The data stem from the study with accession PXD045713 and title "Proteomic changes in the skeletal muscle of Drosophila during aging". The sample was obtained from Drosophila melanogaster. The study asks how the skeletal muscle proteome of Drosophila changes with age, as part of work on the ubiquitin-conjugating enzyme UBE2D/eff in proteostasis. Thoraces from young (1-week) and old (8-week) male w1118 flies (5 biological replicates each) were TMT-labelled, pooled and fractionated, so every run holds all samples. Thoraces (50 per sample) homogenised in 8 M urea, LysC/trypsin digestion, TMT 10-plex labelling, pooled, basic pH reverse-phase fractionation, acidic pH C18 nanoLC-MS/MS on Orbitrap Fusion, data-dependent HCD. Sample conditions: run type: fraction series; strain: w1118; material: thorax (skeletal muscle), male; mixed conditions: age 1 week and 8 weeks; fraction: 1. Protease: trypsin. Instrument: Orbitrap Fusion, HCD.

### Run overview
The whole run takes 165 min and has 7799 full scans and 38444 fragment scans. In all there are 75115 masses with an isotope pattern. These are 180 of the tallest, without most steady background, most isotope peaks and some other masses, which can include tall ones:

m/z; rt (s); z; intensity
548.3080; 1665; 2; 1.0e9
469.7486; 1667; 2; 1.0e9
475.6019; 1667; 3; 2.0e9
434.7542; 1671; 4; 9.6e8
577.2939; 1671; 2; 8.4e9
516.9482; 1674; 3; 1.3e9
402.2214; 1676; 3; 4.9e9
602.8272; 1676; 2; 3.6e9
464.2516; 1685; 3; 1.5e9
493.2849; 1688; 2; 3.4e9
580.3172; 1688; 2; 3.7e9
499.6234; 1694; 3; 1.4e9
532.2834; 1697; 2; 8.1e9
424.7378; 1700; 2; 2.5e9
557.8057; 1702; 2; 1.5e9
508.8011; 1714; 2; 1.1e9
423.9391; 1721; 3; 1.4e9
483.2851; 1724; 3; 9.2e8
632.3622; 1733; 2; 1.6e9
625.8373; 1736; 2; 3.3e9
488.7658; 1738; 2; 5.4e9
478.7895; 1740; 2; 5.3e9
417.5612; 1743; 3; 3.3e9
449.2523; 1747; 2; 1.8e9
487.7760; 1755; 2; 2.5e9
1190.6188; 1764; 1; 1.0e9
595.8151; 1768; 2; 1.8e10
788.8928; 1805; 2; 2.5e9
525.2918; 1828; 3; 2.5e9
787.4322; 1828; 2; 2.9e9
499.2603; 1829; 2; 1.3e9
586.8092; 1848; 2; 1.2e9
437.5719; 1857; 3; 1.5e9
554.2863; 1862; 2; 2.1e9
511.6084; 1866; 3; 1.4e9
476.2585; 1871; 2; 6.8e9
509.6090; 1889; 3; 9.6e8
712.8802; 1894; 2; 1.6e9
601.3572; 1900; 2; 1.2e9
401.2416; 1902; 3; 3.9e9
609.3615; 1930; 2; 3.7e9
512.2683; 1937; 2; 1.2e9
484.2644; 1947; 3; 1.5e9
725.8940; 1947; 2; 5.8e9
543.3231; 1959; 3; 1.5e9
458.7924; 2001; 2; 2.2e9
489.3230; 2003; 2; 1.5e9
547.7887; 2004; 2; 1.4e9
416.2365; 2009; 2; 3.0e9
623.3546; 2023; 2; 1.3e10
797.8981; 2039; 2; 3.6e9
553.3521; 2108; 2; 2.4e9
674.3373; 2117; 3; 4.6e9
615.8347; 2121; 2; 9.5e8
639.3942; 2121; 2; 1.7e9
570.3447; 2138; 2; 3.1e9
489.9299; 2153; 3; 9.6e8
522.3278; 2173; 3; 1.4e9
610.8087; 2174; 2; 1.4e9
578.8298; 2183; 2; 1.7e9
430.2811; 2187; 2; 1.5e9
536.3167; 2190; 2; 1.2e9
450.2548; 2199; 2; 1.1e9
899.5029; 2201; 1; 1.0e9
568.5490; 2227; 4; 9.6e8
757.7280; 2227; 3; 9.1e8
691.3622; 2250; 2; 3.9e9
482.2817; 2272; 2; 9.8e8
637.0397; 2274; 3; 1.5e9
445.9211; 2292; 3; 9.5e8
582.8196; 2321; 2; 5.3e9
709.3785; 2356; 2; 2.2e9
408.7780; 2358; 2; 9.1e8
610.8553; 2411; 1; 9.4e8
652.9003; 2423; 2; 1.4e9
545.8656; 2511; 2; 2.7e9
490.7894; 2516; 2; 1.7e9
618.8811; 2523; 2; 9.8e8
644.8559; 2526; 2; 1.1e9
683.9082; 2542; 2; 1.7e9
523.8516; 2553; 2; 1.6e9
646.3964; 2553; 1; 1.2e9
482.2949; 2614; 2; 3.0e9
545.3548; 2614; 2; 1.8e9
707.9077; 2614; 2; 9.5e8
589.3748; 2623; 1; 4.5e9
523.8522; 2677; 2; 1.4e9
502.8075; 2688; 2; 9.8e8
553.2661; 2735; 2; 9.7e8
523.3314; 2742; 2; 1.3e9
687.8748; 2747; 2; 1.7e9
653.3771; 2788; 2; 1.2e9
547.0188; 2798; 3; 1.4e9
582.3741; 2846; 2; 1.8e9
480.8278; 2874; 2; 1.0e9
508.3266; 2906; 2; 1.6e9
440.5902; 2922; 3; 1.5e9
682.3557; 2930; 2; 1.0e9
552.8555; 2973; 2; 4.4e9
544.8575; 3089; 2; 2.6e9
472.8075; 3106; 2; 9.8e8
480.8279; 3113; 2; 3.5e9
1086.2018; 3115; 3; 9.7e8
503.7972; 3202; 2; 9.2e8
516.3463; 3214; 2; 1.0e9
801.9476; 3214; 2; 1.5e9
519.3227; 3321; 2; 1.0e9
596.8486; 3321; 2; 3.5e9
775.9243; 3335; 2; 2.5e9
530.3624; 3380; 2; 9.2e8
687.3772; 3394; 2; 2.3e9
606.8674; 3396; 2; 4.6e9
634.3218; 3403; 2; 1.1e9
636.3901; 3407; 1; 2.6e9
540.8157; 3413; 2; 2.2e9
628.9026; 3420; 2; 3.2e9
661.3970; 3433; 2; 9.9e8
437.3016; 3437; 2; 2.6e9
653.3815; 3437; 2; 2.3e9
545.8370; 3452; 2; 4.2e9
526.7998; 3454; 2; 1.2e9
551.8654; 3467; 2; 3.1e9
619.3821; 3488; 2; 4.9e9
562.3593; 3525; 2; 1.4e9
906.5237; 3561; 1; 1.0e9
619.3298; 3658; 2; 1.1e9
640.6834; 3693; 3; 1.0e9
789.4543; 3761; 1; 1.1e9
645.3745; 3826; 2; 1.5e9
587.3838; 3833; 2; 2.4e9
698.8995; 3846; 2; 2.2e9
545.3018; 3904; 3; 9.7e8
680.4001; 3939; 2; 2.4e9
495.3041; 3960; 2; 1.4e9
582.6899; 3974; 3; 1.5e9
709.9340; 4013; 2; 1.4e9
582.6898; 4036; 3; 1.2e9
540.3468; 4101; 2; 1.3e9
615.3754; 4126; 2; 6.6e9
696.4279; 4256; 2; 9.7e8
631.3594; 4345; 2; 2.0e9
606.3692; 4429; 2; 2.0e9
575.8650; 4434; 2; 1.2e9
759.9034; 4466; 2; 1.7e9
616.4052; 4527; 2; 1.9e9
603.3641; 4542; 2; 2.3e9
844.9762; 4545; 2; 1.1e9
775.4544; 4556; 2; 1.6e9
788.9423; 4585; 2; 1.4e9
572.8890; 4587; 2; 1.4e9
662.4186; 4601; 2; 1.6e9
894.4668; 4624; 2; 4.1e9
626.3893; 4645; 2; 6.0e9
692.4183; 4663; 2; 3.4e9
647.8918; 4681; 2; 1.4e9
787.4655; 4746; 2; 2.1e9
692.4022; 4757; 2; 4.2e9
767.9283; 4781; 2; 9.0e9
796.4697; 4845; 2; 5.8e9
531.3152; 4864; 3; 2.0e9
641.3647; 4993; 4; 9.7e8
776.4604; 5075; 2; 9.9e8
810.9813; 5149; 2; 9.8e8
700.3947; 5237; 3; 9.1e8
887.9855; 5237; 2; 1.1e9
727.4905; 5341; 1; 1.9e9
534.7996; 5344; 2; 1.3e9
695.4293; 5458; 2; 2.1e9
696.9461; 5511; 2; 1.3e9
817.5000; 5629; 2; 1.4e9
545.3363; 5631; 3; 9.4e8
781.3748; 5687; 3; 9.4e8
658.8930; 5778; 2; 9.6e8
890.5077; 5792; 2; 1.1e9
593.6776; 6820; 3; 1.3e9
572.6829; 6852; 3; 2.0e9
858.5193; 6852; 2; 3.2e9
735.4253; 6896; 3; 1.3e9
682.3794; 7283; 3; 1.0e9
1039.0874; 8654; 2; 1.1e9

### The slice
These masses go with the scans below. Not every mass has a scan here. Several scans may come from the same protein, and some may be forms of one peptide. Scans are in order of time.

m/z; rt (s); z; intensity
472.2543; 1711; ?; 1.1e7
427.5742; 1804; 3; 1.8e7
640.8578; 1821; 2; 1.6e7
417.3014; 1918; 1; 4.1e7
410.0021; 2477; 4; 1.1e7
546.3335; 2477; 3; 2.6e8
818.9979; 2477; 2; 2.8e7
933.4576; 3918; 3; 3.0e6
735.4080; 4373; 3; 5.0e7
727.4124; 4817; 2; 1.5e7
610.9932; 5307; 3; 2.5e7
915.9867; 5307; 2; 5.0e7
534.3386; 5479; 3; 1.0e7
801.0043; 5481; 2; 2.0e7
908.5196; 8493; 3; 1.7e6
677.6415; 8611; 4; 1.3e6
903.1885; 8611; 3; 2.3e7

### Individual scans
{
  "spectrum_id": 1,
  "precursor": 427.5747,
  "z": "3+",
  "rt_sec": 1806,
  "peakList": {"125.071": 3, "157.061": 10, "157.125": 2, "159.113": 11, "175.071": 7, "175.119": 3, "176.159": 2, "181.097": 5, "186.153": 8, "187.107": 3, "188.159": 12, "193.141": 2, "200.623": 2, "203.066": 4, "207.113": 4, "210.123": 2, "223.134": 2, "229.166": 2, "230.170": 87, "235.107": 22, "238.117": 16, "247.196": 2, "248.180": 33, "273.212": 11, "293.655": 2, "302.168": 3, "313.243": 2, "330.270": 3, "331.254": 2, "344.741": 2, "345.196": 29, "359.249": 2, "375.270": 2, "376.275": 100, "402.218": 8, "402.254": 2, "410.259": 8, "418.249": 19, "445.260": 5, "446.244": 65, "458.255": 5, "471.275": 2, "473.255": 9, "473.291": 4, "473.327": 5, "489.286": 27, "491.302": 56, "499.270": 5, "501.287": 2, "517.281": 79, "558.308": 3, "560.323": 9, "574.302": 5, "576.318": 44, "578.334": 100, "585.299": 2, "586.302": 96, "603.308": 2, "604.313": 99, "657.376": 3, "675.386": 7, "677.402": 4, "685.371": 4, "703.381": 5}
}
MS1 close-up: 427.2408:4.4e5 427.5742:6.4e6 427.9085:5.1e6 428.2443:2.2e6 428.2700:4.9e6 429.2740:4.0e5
Peak annotations: y1 376.275, y2 491.302, y3 578.334, y4 677.402, b1 345.196, b2 446.244, b3 517.281, b4 604.313, b5 703.381, y1-NH3 359.249, y2-H2O 473.291, y3-H2O 560.323, b3-H2O 499.270, b4-H2O 586.302, b5-H2O 685.371, a2 418.249, a3 489.286, a4 576.318, a5 675.386, internal SV-CO 159.113, internal SD-CO 175.071, internal SV 187.107, internal SD 203.066, tag ion 230.170
Likeliest peptide: (tmt)-DTASVSDK(tmt) (99%)
Source protein: MICOS complex subunit Mic60 (Mitofilin, P91928)

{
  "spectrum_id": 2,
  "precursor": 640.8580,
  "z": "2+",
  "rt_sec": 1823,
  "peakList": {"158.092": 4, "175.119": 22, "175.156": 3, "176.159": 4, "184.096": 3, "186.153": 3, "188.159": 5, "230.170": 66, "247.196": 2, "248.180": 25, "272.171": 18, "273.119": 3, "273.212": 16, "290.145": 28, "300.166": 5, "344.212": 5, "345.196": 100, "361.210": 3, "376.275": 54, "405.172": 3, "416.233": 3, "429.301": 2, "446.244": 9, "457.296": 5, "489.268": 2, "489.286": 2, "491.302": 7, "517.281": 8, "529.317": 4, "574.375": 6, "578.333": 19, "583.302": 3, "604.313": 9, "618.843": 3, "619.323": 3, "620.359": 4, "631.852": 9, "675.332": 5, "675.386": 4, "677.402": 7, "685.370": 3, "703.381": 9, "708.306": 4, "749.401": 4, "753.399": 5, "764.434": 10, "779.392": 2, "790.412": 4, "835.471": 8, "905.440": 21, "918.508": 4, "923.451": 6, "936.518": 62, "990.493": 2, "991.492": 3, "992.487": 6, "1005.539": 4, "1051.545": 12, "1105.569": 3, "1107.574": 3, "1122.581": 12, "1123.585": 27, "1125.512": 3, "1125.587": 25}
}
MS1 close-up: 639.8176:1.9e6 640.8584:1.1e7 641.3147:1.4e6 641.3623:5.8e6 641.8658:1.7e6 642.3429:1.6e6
The same neutral mass as scan 1, at another charge and at about the same time. Recurring here: that scan's b2, b3, b4, b5, y1, y2, y3 and y4.
Peak annotations: y1 376.275, y2 491.302, y3 578.333, y4 677.402, y5 764.434, y6 835.471, y7 936.518, b1 345.196, b2 446.244, b3 517.281, b4 604.313, b5 703.381, b6 790.412, b7 905.440, y7-H2O 918.508, b5-H2O 685.370, a3 489.286, a5 675.386, precursor-H2O^2 631.852, tag ion 230.170
Likeliest peptide: (tmt)-DTASVSDK(tmt) (99%)
Source protein: MICOS complex subunit Mic60 (Mitofilin, P91928)

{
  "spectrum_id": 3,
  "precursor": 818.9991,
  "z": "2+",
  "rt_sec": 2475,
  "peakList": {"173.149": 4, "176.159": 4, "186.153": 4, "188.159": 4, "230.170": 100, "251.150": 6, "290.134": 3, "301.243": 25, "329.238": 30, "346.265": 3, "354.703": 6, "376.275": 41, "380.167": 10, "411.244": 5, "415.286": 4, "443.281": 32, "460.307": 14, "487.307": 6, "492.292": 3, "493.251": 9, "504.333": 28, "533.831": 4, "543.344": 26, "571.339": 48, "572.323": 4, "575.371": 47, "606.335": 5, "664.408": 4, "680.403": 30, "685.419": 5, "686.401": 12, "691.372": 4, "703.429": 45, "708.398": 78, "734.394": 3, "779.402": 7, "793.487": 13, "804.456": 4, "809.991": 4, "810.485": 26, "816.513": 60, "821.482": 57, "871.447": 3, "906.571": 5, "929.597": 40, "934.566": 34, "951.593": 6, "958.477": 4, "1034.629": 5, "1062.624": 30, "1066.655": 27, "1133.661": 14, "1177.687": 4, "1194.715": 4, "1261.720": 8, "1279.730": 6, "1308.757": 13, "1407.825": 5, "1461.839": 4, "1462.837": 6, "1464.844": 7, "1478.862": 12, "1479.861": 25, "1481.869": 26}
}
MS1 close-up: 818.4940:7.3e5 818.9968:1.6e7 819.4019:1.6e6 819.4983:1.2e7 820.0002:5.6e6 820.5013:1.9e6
Peak annotations: y1 376.275, y2 504.333, y3 575.371, y4 703.429, y5 816.513, y6 929.597, y7 1066.655, y7^2 533.831, y8 1194.715, y9 1308.757, b1 329.238, b2 443.281, b3 571.339, b4 708.398, b5 821.482, b5^2 411.244, b6 934.566, b7 1062.624, b8 1133.661, b9 1261.720, y2-NH3 487.307, y4-H2O 685.419, y4-NH3 686.401, y8-NH3 1177.687, b4-NH3 691.372, b5-NH3 804.456, a1 301.243, a2 415.286, a3 543.344, a4 680.403, a5 793.487, a6 906.571, a7 1034.629, precursor-H2O^2 809.991, precursor-NH3^2 810.485, internal HL 251.150, internal NQH 380.167, internal QHLL 492.292, internal NQHL 493.251, tag ion 230.170
Likeliest peptide: (tmt)-VNQHLLQAQK(tmt) (99%)
Source protein: Dipeptidyl peptidase 3 (DppIII, Q9VHR8)

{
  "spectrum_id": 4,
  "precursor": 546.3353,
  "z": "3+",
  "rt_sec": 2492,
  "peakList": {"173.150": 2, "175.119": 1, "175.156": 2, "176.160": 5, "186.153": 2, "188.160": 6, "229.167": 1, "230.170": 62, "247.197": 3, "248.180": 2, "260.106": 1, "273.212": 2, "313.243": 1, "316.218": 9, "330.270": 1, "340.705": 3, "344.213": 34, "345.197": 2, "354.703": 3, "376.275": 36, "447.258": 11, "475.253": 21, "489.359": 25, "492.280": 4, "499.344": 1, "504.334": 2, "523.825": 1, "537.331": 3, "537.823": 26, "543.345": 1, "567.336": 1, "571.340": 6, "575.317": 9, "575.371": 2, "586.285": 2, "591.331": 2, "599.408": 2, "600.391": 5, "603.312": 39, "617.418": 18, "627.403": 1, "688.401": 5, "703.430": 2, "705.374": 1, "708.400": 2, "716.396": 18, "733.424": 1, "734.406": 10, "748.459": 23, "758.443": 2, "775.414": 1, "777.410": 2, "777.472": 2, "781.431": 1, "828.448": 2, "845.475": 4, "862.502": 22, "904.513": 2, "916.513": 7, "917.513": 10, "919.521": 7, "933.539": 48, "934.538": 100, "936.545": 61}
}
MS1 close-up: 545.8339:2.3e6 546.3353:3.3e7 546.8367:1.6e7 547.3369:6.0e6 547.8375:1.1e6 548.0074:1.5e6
The same neutral mass as scan 3, at another charge and at about the same time. Recurring here: scan 3's b3, b4, y1, y2, y3 and y4.
Peak annotations: y1 376.275, y2 504.334, y3 575.371, y4 703.430, b3 571.340, b4 708.400, b4^2 354.703, b8^2 567.336, a3 543.345, tag ion 230.170
Likeliest peptide: (tmt)-VNQHLLQAQK(tmt) (90%)
Source protein: Dipeptidyl peptidase 3 (DppIII, Q9VHR8)

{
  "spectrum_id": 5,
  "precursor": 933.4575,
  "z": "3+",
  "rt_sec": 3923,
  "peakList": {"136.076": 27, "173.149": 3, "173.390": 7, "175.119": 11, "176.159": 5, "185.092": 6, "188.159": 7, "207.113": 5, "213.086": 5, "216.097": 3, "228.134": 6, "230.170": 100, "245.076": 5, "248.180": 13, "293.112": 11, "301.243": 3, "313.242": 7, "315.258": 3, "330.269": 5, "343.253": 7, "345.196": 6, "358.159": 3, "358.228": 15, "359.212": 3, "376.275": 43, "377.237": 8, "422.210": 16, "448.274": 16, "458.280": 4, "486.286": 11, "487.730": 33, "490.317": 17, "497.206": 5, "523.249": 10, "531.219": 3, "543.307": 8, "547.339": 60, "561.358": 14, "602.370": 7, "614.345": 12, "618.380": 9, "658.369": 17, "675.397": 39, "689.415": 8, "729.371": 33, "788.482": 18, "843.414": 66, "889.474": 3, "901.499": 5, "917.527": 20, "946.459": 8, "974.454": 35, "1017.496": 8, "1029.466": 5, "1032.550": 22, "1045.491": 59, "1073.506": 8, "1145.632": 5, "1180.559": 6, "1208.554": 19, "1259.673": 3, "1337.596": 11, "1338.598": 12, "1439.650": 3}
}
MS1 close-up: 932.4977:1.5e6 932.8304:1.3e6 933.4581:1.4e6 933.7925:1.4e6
Peak annotations: y1 376.275, y2 490.317, y3 547.339, y4 675.397, y5 788.482, y6 917.527, y7 1032.550, y8 1145.632, y9 1259.673, b1 358.228, b2 486.286, b3 543.307, b4 614.345, b5 729.371, b6 843.414, b7 974.454, b8 1045.491, b9 1208.554, b10 1337.596, y4-NH3 658.369, a7 946.459, a8 1017.496, a9 1180.559, internal TN 216.097, internal NL 228.134, internal DE 245.076, internal YE 293.112, internal LDE 358.159, immonium Y 136.076, tag ion 230.170, b10 isotope 1338.598
Likeliest peptide: (tmt)-QQGADNMAYETTNLDELQGNK(tmt) (99%)
Source protein: FI20128p1 (BcDNA:RH31685, Q8INF8)

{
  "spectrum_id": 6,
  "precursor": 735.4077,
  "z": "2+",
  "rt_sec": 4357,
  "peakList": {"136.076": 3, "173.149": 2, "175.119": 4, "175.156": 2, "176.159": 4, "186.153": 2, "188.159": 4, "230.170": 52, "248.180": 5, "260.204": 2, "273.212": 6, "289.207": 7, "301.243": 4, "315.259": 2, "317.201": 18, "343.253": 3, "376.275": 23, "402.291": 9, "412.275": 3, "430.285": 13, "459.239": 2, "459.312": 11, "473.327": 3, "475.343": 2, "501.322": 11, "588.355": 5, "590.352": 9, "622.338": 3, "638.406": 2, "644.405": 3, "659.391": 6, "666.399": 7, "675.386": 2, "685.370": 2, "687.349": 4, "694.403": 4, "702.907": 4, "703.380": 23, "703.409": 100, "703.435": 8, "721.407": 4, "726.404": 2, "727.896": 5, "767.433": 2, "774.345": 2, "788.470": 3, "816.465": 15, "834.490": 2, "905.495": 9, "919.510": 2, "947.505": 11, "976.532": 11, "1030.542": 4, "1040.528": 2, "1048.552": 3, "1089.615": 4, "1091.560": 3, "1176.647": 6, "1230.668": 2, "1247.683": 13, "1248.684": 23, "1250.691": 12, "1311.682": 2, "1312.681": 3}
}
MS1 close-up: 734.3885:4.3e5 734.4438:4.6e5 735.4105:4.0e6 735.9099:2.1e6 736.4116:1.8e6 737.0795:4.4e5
Peak annotations: y1 376.275, y4 767.433, y7 1040.528, b1 317.201, b2 430.285, b3 501.322, b4 588.355, b5 703.380, b6 816.465, b7 947.505, y2-CH4SO 459.312, y3-CH4SO 590.352, y4-CH4SO 703.435, y6-CH4SO 905.495, y7-CH4SO 976.532, y8-CH4SO 1089.615, b2-H2O 412.275, b5-H2O 685.370, b8-CH4SO 1030.542, a1 289.207, a2 402.291, a3 473.327, a5 675.386, a6 788.470, a7 919.510, precursor-CH4SO^2 703.409, precursor-H2O^2 726.404, tag ion 230.170
Likeliest peptide: (tmt)-SIASDLMM(ox)K(tmt) (95%)
Source protein: GXIVsPLA2, isoform A (GXIVsPLA2, Q9VUV6)
Looks chimeric with: (tmt)-QTYVLNAQYGAQYVK(tmt) [z=3] - y2 475.343, b3 622.338, y3 638.406, b4 721.407, b5 834.490

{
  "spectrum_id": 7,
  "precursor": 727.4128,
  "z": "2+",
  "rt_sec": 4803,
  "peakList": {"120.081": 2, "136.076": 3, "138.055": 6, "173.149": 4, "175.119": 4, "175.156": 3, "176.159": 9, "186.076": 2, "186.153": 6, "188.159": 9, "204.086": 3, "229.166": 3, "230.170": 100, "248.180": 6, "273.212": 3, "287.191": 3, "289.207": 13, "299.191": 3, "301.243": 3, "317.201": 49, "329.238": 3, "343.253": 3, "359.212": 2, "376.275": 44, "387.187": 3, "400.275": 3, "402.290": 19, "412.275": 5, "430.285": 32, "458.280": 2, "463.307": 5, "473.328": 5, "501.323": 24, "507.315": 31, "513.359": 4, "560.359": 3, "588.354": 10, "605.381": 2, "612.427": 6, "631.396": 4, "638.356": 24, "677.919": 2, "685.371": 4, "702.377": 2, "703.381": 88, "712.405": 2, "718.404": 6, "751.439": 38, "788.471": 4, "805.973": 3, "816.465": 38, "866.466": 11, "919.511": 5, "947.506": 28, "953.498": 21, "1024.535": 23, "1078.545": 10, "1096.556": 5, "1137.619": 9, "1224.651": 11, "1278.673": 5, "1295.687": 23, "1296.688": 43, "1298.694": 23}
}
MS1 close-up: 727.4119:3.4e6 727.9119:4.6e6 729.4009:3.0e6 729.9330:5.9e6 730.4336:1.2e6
Compared with scan 6, the neutral mass is about 15.99 Da lighter. Shared peaks include scan 6's b1, b2, b3, b4, b5, b6, b7 and y1. Moved by the same mass: scan 6's y4 to 751.439, y7 to 1024.535.
Peak annotations: y1 376.275, y2 507.315, y3 638.356, y4 751.439, y5 866.466, y6 953.498, y7 1024.535, y8 1137.619, b1 317.201, b2 430.285, b3 501.323, b4 588.354, b5 703.381, b6 816.465, b7 947.506, b8 1078.545, b2-H2O 412.275, b5-H2O 685.371, a1 289.207, a2 402.290, a3 473.328, a4 560.359, a6 788.471, a7 919.511, precursor-H2O^2 718.404, internal IASD 387.187, tag ion 230.170
Likeliest peptide: (tmt)-SIASDLMMK(tmt) (99%)
Source protein: GXIVsPLA2, isoform A (GXIVsPLA2, Q9VUV6)

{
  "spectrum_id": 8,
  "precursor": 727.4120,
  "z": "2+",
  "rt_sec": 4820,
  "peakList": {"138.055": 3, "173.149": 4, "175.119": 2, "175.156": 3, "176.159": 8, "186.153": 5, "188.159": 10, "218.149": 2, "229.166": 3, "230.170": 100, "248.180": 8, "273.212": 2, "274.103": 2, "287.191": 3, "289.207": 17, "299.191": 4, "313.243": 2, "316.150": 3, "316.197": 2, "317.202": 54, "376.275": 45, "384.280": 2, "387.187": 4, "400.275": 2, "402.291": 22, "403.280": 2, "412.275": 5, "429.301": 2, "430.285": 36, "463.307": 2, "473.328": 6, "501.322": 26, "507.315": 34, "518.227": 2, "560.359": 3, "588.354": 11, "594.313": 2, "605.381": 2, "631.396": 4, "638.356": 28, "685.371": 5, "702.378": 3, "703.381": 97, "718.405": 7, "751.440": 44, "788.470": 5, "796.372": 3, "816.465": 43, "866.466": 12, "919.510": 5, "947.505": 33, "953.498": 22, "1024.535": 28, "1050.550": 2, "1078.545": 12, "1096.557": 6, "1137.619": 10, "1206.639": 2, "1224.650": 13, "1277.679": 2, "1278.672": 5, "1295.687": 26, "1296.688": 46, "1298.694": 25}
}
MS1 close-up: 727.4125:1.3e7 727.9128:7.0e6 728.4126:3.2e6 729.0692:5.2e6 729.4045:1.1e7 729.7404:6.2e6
Same precursor as scan 7 and at about the same time. Shared peaks include that scan's y1, y2, y3, y4, y5, y6, y7 and y8.
Peak annotations: y1 376.275, y2 507.315, y3 638.356, y4 751.440, y5 866.466, y6 953.498, y7 1024.535, y8 1137.619, b1 317.202, b2 430.285, b3 501.322, b4 588.354, b5 703.381, b6 816.465, b7 947.505, b8 1078.545, b2-H2O 412.275, b5-H2O 685.371, a1 289.207, a2 402.291, a3 473.328, a4 560.359, a6 788.470, a7 919.510, a8 1050.550, precursor-H2O^2 718.405, internal ASD 274.103, internal SDL 316.150, internal IASD 387.187, tag ion 230.170
Likeliest peptide: (tmt)-SIASDLMMK(tmt) (99%)
Source protein: GXIVsPLA2, isoform A (GXIVsPLA2, Q9VUV6)

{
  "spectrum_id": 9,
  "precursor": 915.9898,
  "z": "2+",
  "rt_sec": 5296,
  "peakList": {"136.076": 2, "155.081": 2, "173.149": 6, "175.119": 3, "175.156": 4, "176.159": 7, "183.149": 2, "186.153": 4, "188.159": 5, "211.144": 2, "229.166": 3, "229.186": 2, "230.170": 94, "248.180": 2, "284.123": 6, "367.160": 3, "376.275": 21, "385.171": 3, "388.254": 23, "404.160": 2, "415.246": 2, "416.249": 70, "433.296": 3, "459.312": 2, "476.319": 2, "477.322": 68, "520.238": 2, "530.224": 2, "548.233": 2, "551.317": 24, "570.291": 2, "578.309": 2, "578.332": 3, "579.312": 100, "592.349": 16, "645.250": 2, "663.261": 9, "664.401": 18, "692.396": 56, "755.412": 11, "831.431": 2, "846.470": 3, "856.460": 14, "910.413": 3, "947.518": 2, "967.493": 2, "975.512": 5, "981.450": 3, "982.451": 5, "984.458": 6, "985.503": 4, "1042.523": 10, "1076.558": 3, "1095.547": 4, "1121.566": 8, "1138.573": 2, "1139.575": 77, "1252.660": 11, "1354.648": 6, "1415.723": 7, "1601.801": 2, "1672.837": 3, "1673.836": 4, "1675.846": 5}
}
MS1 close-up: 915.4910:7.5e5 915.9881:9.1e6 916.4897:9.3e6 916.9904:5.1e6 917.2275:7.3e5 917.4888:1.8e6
Peak annotations: y1 376.275, y2 477.322, y3 592.349, y4 755.412, y5 856.460, y6 985.503, y7 1042.523, y8 1139.575, y8^2 570.291, y9 1252.660, y10 1415.723, b1 416.249, b2 579.312, b3 692.396, b5 846.470, b6 975.512, b7 1076.558, b9 1354.648, y2-H2O 459.312, y6-H2O 967.493, y8-H2O 1121.566, a1 388.254, a2 551.317, a3 664.401, a6 947.518, internal PG 155.081, internal LP-CO 183.149, internal LP 211.144, internal PGE 284.123, internal PGET 385.171, internal PGETY 548.233, internal PGETYD 663.261, immonium Y 136.076, tag ion 230.170
Likeliest peptide: (tmt)-WYLPGETYDTK(tmt) (99%)
Source protein: Dipeptidyl peptidase 3 (DppIII, Q9VHR8)

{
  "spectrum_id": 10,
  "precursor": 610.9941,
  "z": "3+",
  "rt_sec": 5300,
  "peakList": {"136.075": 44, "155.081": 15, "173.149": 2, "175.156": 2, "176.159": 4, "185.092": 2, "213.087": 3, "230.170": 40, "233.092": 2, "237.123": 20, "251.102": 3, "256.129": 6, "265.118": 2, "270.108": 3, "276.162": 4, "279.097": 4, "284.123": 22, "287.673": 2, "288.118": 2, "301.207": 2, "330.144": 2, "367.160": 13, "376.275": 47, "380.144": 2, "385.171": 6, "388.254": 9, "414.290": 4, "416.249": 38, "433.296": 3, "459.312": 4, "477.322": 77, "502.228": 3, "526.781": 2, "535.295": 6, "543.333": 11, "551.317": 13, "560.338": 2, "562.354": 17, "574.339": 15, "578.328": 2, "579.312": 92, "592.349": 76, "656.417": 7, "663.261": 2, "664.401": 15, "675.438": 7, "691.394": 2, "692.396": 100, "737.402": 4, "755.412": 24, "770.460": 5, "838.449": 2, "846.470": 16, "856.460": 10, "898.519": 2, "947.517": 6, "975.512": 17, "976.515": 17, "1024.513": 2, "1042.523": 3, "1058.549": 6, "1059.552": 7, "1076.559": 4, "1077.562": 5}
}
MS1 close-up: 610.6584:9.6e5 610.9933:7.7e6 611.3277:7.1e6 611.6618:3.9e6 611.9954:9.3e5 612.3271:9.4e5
The same neutral mass as scan 9, in a different charge state and at about the same time. Recurring here: that scan's b6, b7, y1, y2, y3, y4, y5 and y7.
Peak annotations: y1 376.275, y2 477.322, y3 592.349, y4 755.412, y5 856.460, y7 1042.523, b1 416.249, b2 579.312, b3 692.396, b5 846.470, b6 975.512, b7 1076.559, y2-H2O 459.312, y3-H2O 574.339, y3-H2O^2 287.673, y4-H2O 737.402, y5-H2O 838.449, y7-H2O 1024.513, b7-H2O 1058.549, a1 388.254, a2 551.317, a3 664.401, a6 947.517, internal PG 155.081, internal TY-CO 237.123, internal YD-CO 251.102, internal TY 265.118, internal GET-H2O 270.108, internal YD 279.097, internal PGE 284.123, internal GET 288.118, internal TYD 380.144, internal PGET 385.171, internal PGETYD 663.261, immonium Y 136.075, tag ion 230.170, b6 isotope 976.515, b7-H2O isotope 1059.552, b7 isotope 1077.562
Likeliest peptide: (tmt)-WYLPGETYDTK(tmt) (99%)
Source protein: Dipeptidyl peptidase 3 (DppIII, Q9VHR8)

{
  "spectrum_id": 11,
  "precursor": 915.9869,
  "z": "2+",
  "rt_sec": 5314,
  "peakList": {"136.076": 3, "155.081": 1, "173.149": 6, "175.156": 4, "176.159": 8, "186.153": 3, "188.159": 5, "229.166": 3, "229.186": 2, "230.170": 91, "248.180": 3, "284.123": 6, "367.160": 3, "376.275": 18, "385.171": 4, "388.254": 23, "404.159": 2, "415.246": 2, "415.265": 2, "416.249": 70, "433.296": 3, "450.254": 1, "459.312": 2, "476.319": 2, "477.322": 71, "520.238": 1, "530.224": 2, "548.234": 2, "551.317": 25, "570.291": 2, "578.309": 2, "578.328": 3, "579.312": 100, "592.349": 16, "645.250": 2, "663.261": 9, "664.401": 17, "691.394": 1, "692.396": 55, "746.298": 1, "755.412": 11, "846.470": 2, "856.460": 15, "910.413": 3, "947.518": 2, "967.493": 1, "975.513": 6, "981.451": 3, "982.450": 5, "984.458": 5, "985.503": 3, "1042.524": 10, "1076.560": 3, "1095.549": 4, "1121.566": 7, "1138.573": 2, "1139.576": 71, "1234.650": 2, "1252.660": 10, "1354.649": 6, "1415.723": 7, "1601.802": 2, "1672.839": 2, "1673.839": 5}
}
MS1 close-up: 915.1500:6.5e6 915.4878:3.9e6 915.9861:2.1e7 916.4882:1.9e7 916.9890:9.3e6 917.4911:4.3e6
The same neutral mass as scan 10, in a different charge state and at about the same time. Shared peaks include that scan's b6, b7, y1, y2, y3, y4, y5 and y7.
Peak annotations: y1 376.275, y2 477.322, y3 592.349, y4 755.412, y5 856.460, y6 985.503, y7 1042.524, y8 1139.576, y8^2 570.291, y9 1252.660, y10 1415.723, b1 416.249, b2 579.312, b3 692.396, b5 846.470, b6 975.513, b7 1076.560, b9 1354.649, y2-H2O 459.312, y6-H2O 967.493, y8-H2O 1121.566, y9-H2O 1234.650, a1 388.254, a2 551.317, a3 664.401, a6 947.518, internal PG 155.081, internal PGE 284.123, internal PGET 385.171, internal PGETY 548.234, internal PGETYD 663.261, immonium Y 136.076, tag ion 230.170
Likeliest peptide: (tmt)-WYLPGETYDTK(tmt) (99%)
Source protein: Dipeptidyl peptidase 3 (DppIII, Q9VHR8)

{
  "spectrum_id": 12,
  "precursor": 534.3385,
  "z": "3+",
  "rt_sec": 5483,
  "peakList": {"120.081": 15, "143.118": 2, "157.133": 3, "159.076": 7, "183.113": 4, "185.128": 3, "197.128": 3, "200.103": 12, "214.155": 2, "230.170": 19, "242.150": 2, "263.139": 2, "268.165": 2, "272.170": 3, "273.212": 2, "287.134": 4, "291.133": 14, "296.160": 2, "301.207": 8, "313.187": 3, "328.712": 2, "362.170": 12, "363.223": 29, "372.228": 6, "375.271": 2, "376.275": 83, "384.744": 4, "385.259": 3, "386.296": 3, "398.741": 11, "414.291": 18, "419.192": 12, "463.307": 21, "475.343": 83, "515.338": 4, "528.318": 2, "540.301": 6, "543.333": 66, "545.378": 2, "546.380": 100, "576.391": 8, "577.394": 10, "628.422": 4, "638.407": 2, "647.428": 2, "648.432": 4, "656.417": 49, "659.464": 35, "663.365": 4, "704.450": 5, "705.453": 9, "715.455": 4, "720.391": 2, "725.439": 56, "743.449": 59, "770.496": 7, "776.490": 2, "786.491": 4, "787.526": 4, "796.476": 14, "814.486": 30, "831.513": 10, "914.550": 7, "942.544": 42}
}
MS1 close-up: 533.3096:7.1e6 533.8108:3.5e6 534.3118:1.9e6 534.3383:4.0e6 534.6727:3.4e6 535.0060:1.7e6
Peak annotations: y1 376.275, y2 475.343, y3 546.380, y4 659.464, y5 787.526, b1 301.207, b2 414.291, b3 543.333, b4 656.417, b5 743.449, b6 814.486, b7 942.544, y5-NH3 770.496, b4-H2O 638.407, b5-H2O 725.439, b6-H2O 796.476, a1 273.212, a2 386.296, a3 515.338, a4 628.422, a5 715.455, a6 786.491, a7 914.550, internal LA-CO 157.133, internal SA 159.076, internal LA 185.128, internal AQ 200.103, internal QL-CO 214.155, internal QL 242.150, internal SAQ 287.134, internal AQL 313.187, tag ion 230.170
Likeliest peptide: (tmt)-AIELSAQLAVK(tmt) (99%)
Source protein: MICOS complex subunit Mic60 (Mitofilin, P91928)

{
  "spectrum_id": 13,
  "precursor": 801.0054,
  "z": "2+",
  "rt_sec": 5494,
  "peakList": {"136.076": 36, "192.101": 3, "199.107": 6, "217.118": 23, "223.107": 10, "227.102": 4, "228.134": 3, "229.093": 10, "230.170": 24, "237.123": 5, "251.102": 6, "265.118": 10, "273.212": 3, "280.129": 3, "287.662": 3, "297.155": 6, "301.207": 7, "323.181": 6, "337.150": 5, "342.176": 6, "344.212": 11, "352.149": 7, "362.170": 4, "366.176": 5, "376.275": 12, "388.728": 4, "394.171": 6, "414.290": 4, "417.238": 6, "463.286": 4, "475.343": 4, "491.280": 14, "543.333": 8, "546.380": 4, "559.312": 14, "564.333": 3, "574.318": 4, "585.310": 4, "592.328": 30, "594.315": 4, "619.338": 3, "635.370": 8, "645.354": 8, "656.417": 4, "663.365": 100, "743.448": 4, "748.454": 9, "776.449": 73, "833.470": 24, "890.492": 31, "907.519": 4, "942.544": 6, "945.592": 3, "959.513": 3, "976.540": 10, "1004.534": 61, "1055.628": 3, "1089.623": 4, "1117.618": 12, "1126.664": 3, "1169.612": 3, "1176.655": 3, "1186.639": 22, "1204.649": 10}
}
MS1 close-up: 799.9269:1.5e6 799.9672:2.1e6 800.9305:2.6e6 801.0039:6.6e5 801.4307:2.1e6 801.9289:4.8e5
The same neutral mass as scan 12, at another charge and at about the same time. The peaks in common include that scan's b2, b3, b4, b5, b7, y1, y2 and y3.
Peak annotations: y1 376.275, y2 475.343, y3 546.380, y7 945.592, b1 301.207, b2 414.290, b3 543.333, b4 656.417, b5 743.448, b7 942.544, b8 1055.628, b9 1126.664, a1 273.212, tag ion 230.170
Likeliest peptide: (tmt)-AIELSAQLAVK(tmt) (90%)
Source protein: MICOS complex subunit Mic60 (Mitofilin, P91928)

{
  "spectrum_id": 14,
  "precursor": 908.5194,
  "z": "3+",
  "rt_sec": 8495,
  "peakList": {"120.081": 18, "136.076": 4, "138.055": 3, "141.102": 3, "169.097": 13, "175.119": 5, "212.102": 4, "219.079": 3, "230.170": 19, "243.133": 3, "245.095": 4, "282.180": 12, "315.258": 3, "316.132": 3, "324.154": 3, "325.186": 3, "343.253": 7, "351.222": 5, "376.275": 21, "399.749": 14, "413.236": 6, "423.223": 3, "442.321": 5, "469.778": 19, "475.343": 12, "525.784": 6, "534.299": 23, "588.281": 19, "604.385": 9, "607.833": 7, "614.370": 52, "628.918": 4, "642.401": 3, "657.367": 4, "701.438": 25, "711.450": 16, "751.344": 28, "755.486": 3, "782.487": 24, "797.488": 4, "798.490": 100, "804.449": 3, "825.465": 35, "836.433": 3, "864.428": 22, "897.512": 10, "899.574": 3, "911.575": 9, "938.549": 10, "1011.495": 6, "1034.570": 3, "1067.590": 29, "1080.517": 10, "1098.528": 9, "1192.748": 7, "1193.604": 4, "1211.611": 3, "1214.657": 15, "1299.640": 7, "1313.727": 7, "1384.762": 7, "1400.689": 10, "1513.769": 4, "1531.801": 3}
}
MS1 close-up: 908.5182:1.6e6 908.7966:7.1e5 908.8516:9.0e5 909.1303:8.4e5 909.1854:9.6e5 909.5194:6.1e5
Peak annotations: y1 376.275, y2 475.343, y3 604.385, y4 701.438, y4^2 351.222, y5 798.490, y5^2 399.749, y6 911.575, y9 1192.748, b1 343.253, b2 442.321, b4 614.370, b6 825.465, b7 938.549, b8 1067.590, b9 1214.657, b10 1313.727, b11 1384.762, b12 1531.801, a1 315.258, internal PA-CO 141.102, internal PA 169.097, internal PN 212.102, internal AM(ox) 219.079, internal LE 243.133, internal M(ox)P 245.095, internal PAL 282.180, internal AM(ox)P 316.132, internal PPE 324.154, internal PNL 325.186, internal PPEV 423.223, immonium F 120.081, tag ion 230.170
Likeliest peptide: (tmt)-LVGDPNLEFVAM(ox)PALLPPEVK(tmt) (99%)
Source protein: GTP-binding nuclear protein Ran (Ran, Q9VZ23)

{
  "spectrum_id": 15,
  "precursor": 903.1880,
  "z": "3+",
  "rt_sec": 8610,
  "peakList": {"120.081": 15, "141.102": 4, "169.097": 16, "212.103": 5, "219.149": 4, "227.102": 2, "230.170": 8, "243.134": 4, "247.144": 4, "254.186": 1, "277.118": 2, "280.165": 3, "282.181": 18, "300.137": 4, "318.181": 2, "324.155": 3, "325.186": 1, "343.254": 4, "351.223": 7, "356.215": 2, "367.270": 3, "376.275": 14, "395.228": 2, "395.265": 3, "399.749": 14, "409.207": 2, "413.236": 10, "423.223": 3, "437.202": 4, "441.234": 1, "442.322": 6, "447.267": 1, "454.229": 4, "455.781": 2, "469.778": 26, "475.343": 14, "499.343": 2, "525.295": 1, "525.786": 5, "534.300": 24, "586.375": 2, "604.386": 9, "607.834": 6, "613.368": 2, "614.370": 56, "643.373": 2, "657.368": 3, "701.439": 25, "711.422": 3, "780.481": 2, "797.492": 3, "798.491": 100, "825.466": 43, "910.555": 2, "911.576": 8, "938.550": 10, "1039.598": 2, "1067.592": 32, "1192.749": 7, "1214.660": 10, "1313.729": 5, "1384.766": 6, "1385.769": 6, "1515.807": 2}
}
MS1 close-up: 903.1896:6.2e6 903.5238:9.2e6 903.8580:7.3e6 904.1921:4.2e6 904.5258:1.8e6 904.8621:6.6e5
Compared with scan 14, the neutral mass is about 15.99 Da lighter. Shared peaks include that scan's y2, y3, y4, y4^2, y5, y5^2, y6 and y9. Moved by the same mass: scan 14's b12 to 1515.807.
Peak annotations: y1 376.275, y2 475.343, y3 604.386, y4 701.439, y4^2 351.223, y5 798.491, y5^2 399.749, y6 911.576, y9 1192.749, b1 343.254, b2 442.322, b3 499.343, b4 614.370, b5 711.422, b6 825.466, b7 938.550, b8 1067.592, b9 1214.660, b10 1313.729, b11 1384.766, b12 1515.807, y3-H2O 586.375, y5-H2O 780.481, a7 910.555, a8 1039.598, internal PA-CO 141.102, internal PA 169.097, internal PN 212.103, internal FV-CO 219.149, internal PE 227.102, internal LE 243.134, internal FV 247.144, internal EF 277.118, internal PAL 282.181, internal AMP 300.137, internal FVA 318.181, internal PPE 324.155, internal PNL 325.186, internal PALL 395.265, internal PPEV 423.223, internal PNLE 454.229, immonium F 120.081, tag ion 230.170, b11 isotope 1385.769
Likeliest peptide: (tmt)-LVGDPNLEFVAMPALLPPEVK(tmt) (99%)
Source protein: GTP-binding nuclear protein Ran (Ran, Q9VZ23)

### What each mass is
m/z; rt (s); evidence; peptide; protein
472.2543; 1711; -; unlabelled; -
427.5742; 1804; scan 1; (tmt)-DTASVSDK(tmt); Mitofilin
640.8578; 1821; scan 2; (tmt)-DTASVSDK(tmt); Mitofilin
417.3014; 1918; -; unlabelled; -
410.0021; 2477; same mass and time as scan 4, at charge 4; (tmt)-VNQHLLQAQK(tmt); DppIII
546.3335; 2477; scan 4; (tmt)-VNQHLLQAQK(tmt); DppIII
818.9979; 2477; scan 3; (tmt)-VNQHLLQAQK(tmt); DppIII
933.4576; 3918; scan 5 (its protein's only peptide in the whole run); (tmt)-QQGADNMAYETTNLDELQGNK(tmt); FI20128p1 (Q8INF8) (rests on one peptide)
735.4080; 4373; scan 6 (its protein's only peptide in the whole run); (tmt)-SIASDLMM(ox)K(tmt); GXIVsPLA2 (rests on one peptide)
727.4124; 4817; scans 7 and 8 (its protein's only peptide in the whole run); (tmt)-SIASDLMMK(tmt); GXIVsPLA2 (rests on one peptide)
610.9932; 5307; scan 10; (tmt)-WYLPGETYDTK(tmt); DppIII
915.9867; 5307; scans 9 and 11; (tmt)-WYLPGETYDTK(tmt); DppIII
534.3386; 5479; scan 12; (tmt)-AIELSAQLAVK(tmt); Mitofilin
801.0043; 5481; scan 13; (tmt)-AIELSAQLAVK(tmt); Mitofilin
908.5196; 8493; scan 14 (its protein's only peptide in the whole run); (tmt)-LVGDPNLEFVAM(ox)PALLPPEVK(tmt); Ran (rests on one peptide)
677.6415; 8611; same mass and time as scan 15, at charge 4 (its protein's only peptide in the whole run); (tmt)-LVGDPNLEFVAMPALLPPEVK(tmt); Ran (rests on one peptide)
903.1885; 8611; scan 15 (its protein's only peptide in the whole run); (tmt)-LVGDPNLEFVAMPALLPPEVK(tmt); Ran (rests on one peptide)

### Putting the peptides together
- Scans 1, 2, 12 and 13: 2 peptides of MICOS complex subunit Mic60 (Mitofilin, P91928). These scans cover residues 229-239 and 344-351 of its 739 residues.
- Scans 3, 4, 9, 10 and 11: 2 peptides of Dipeptidyl peptidase 3 (DppIII, Q9VHR8). These scans cover residues 316-325 and 544-554 of its 786 residues.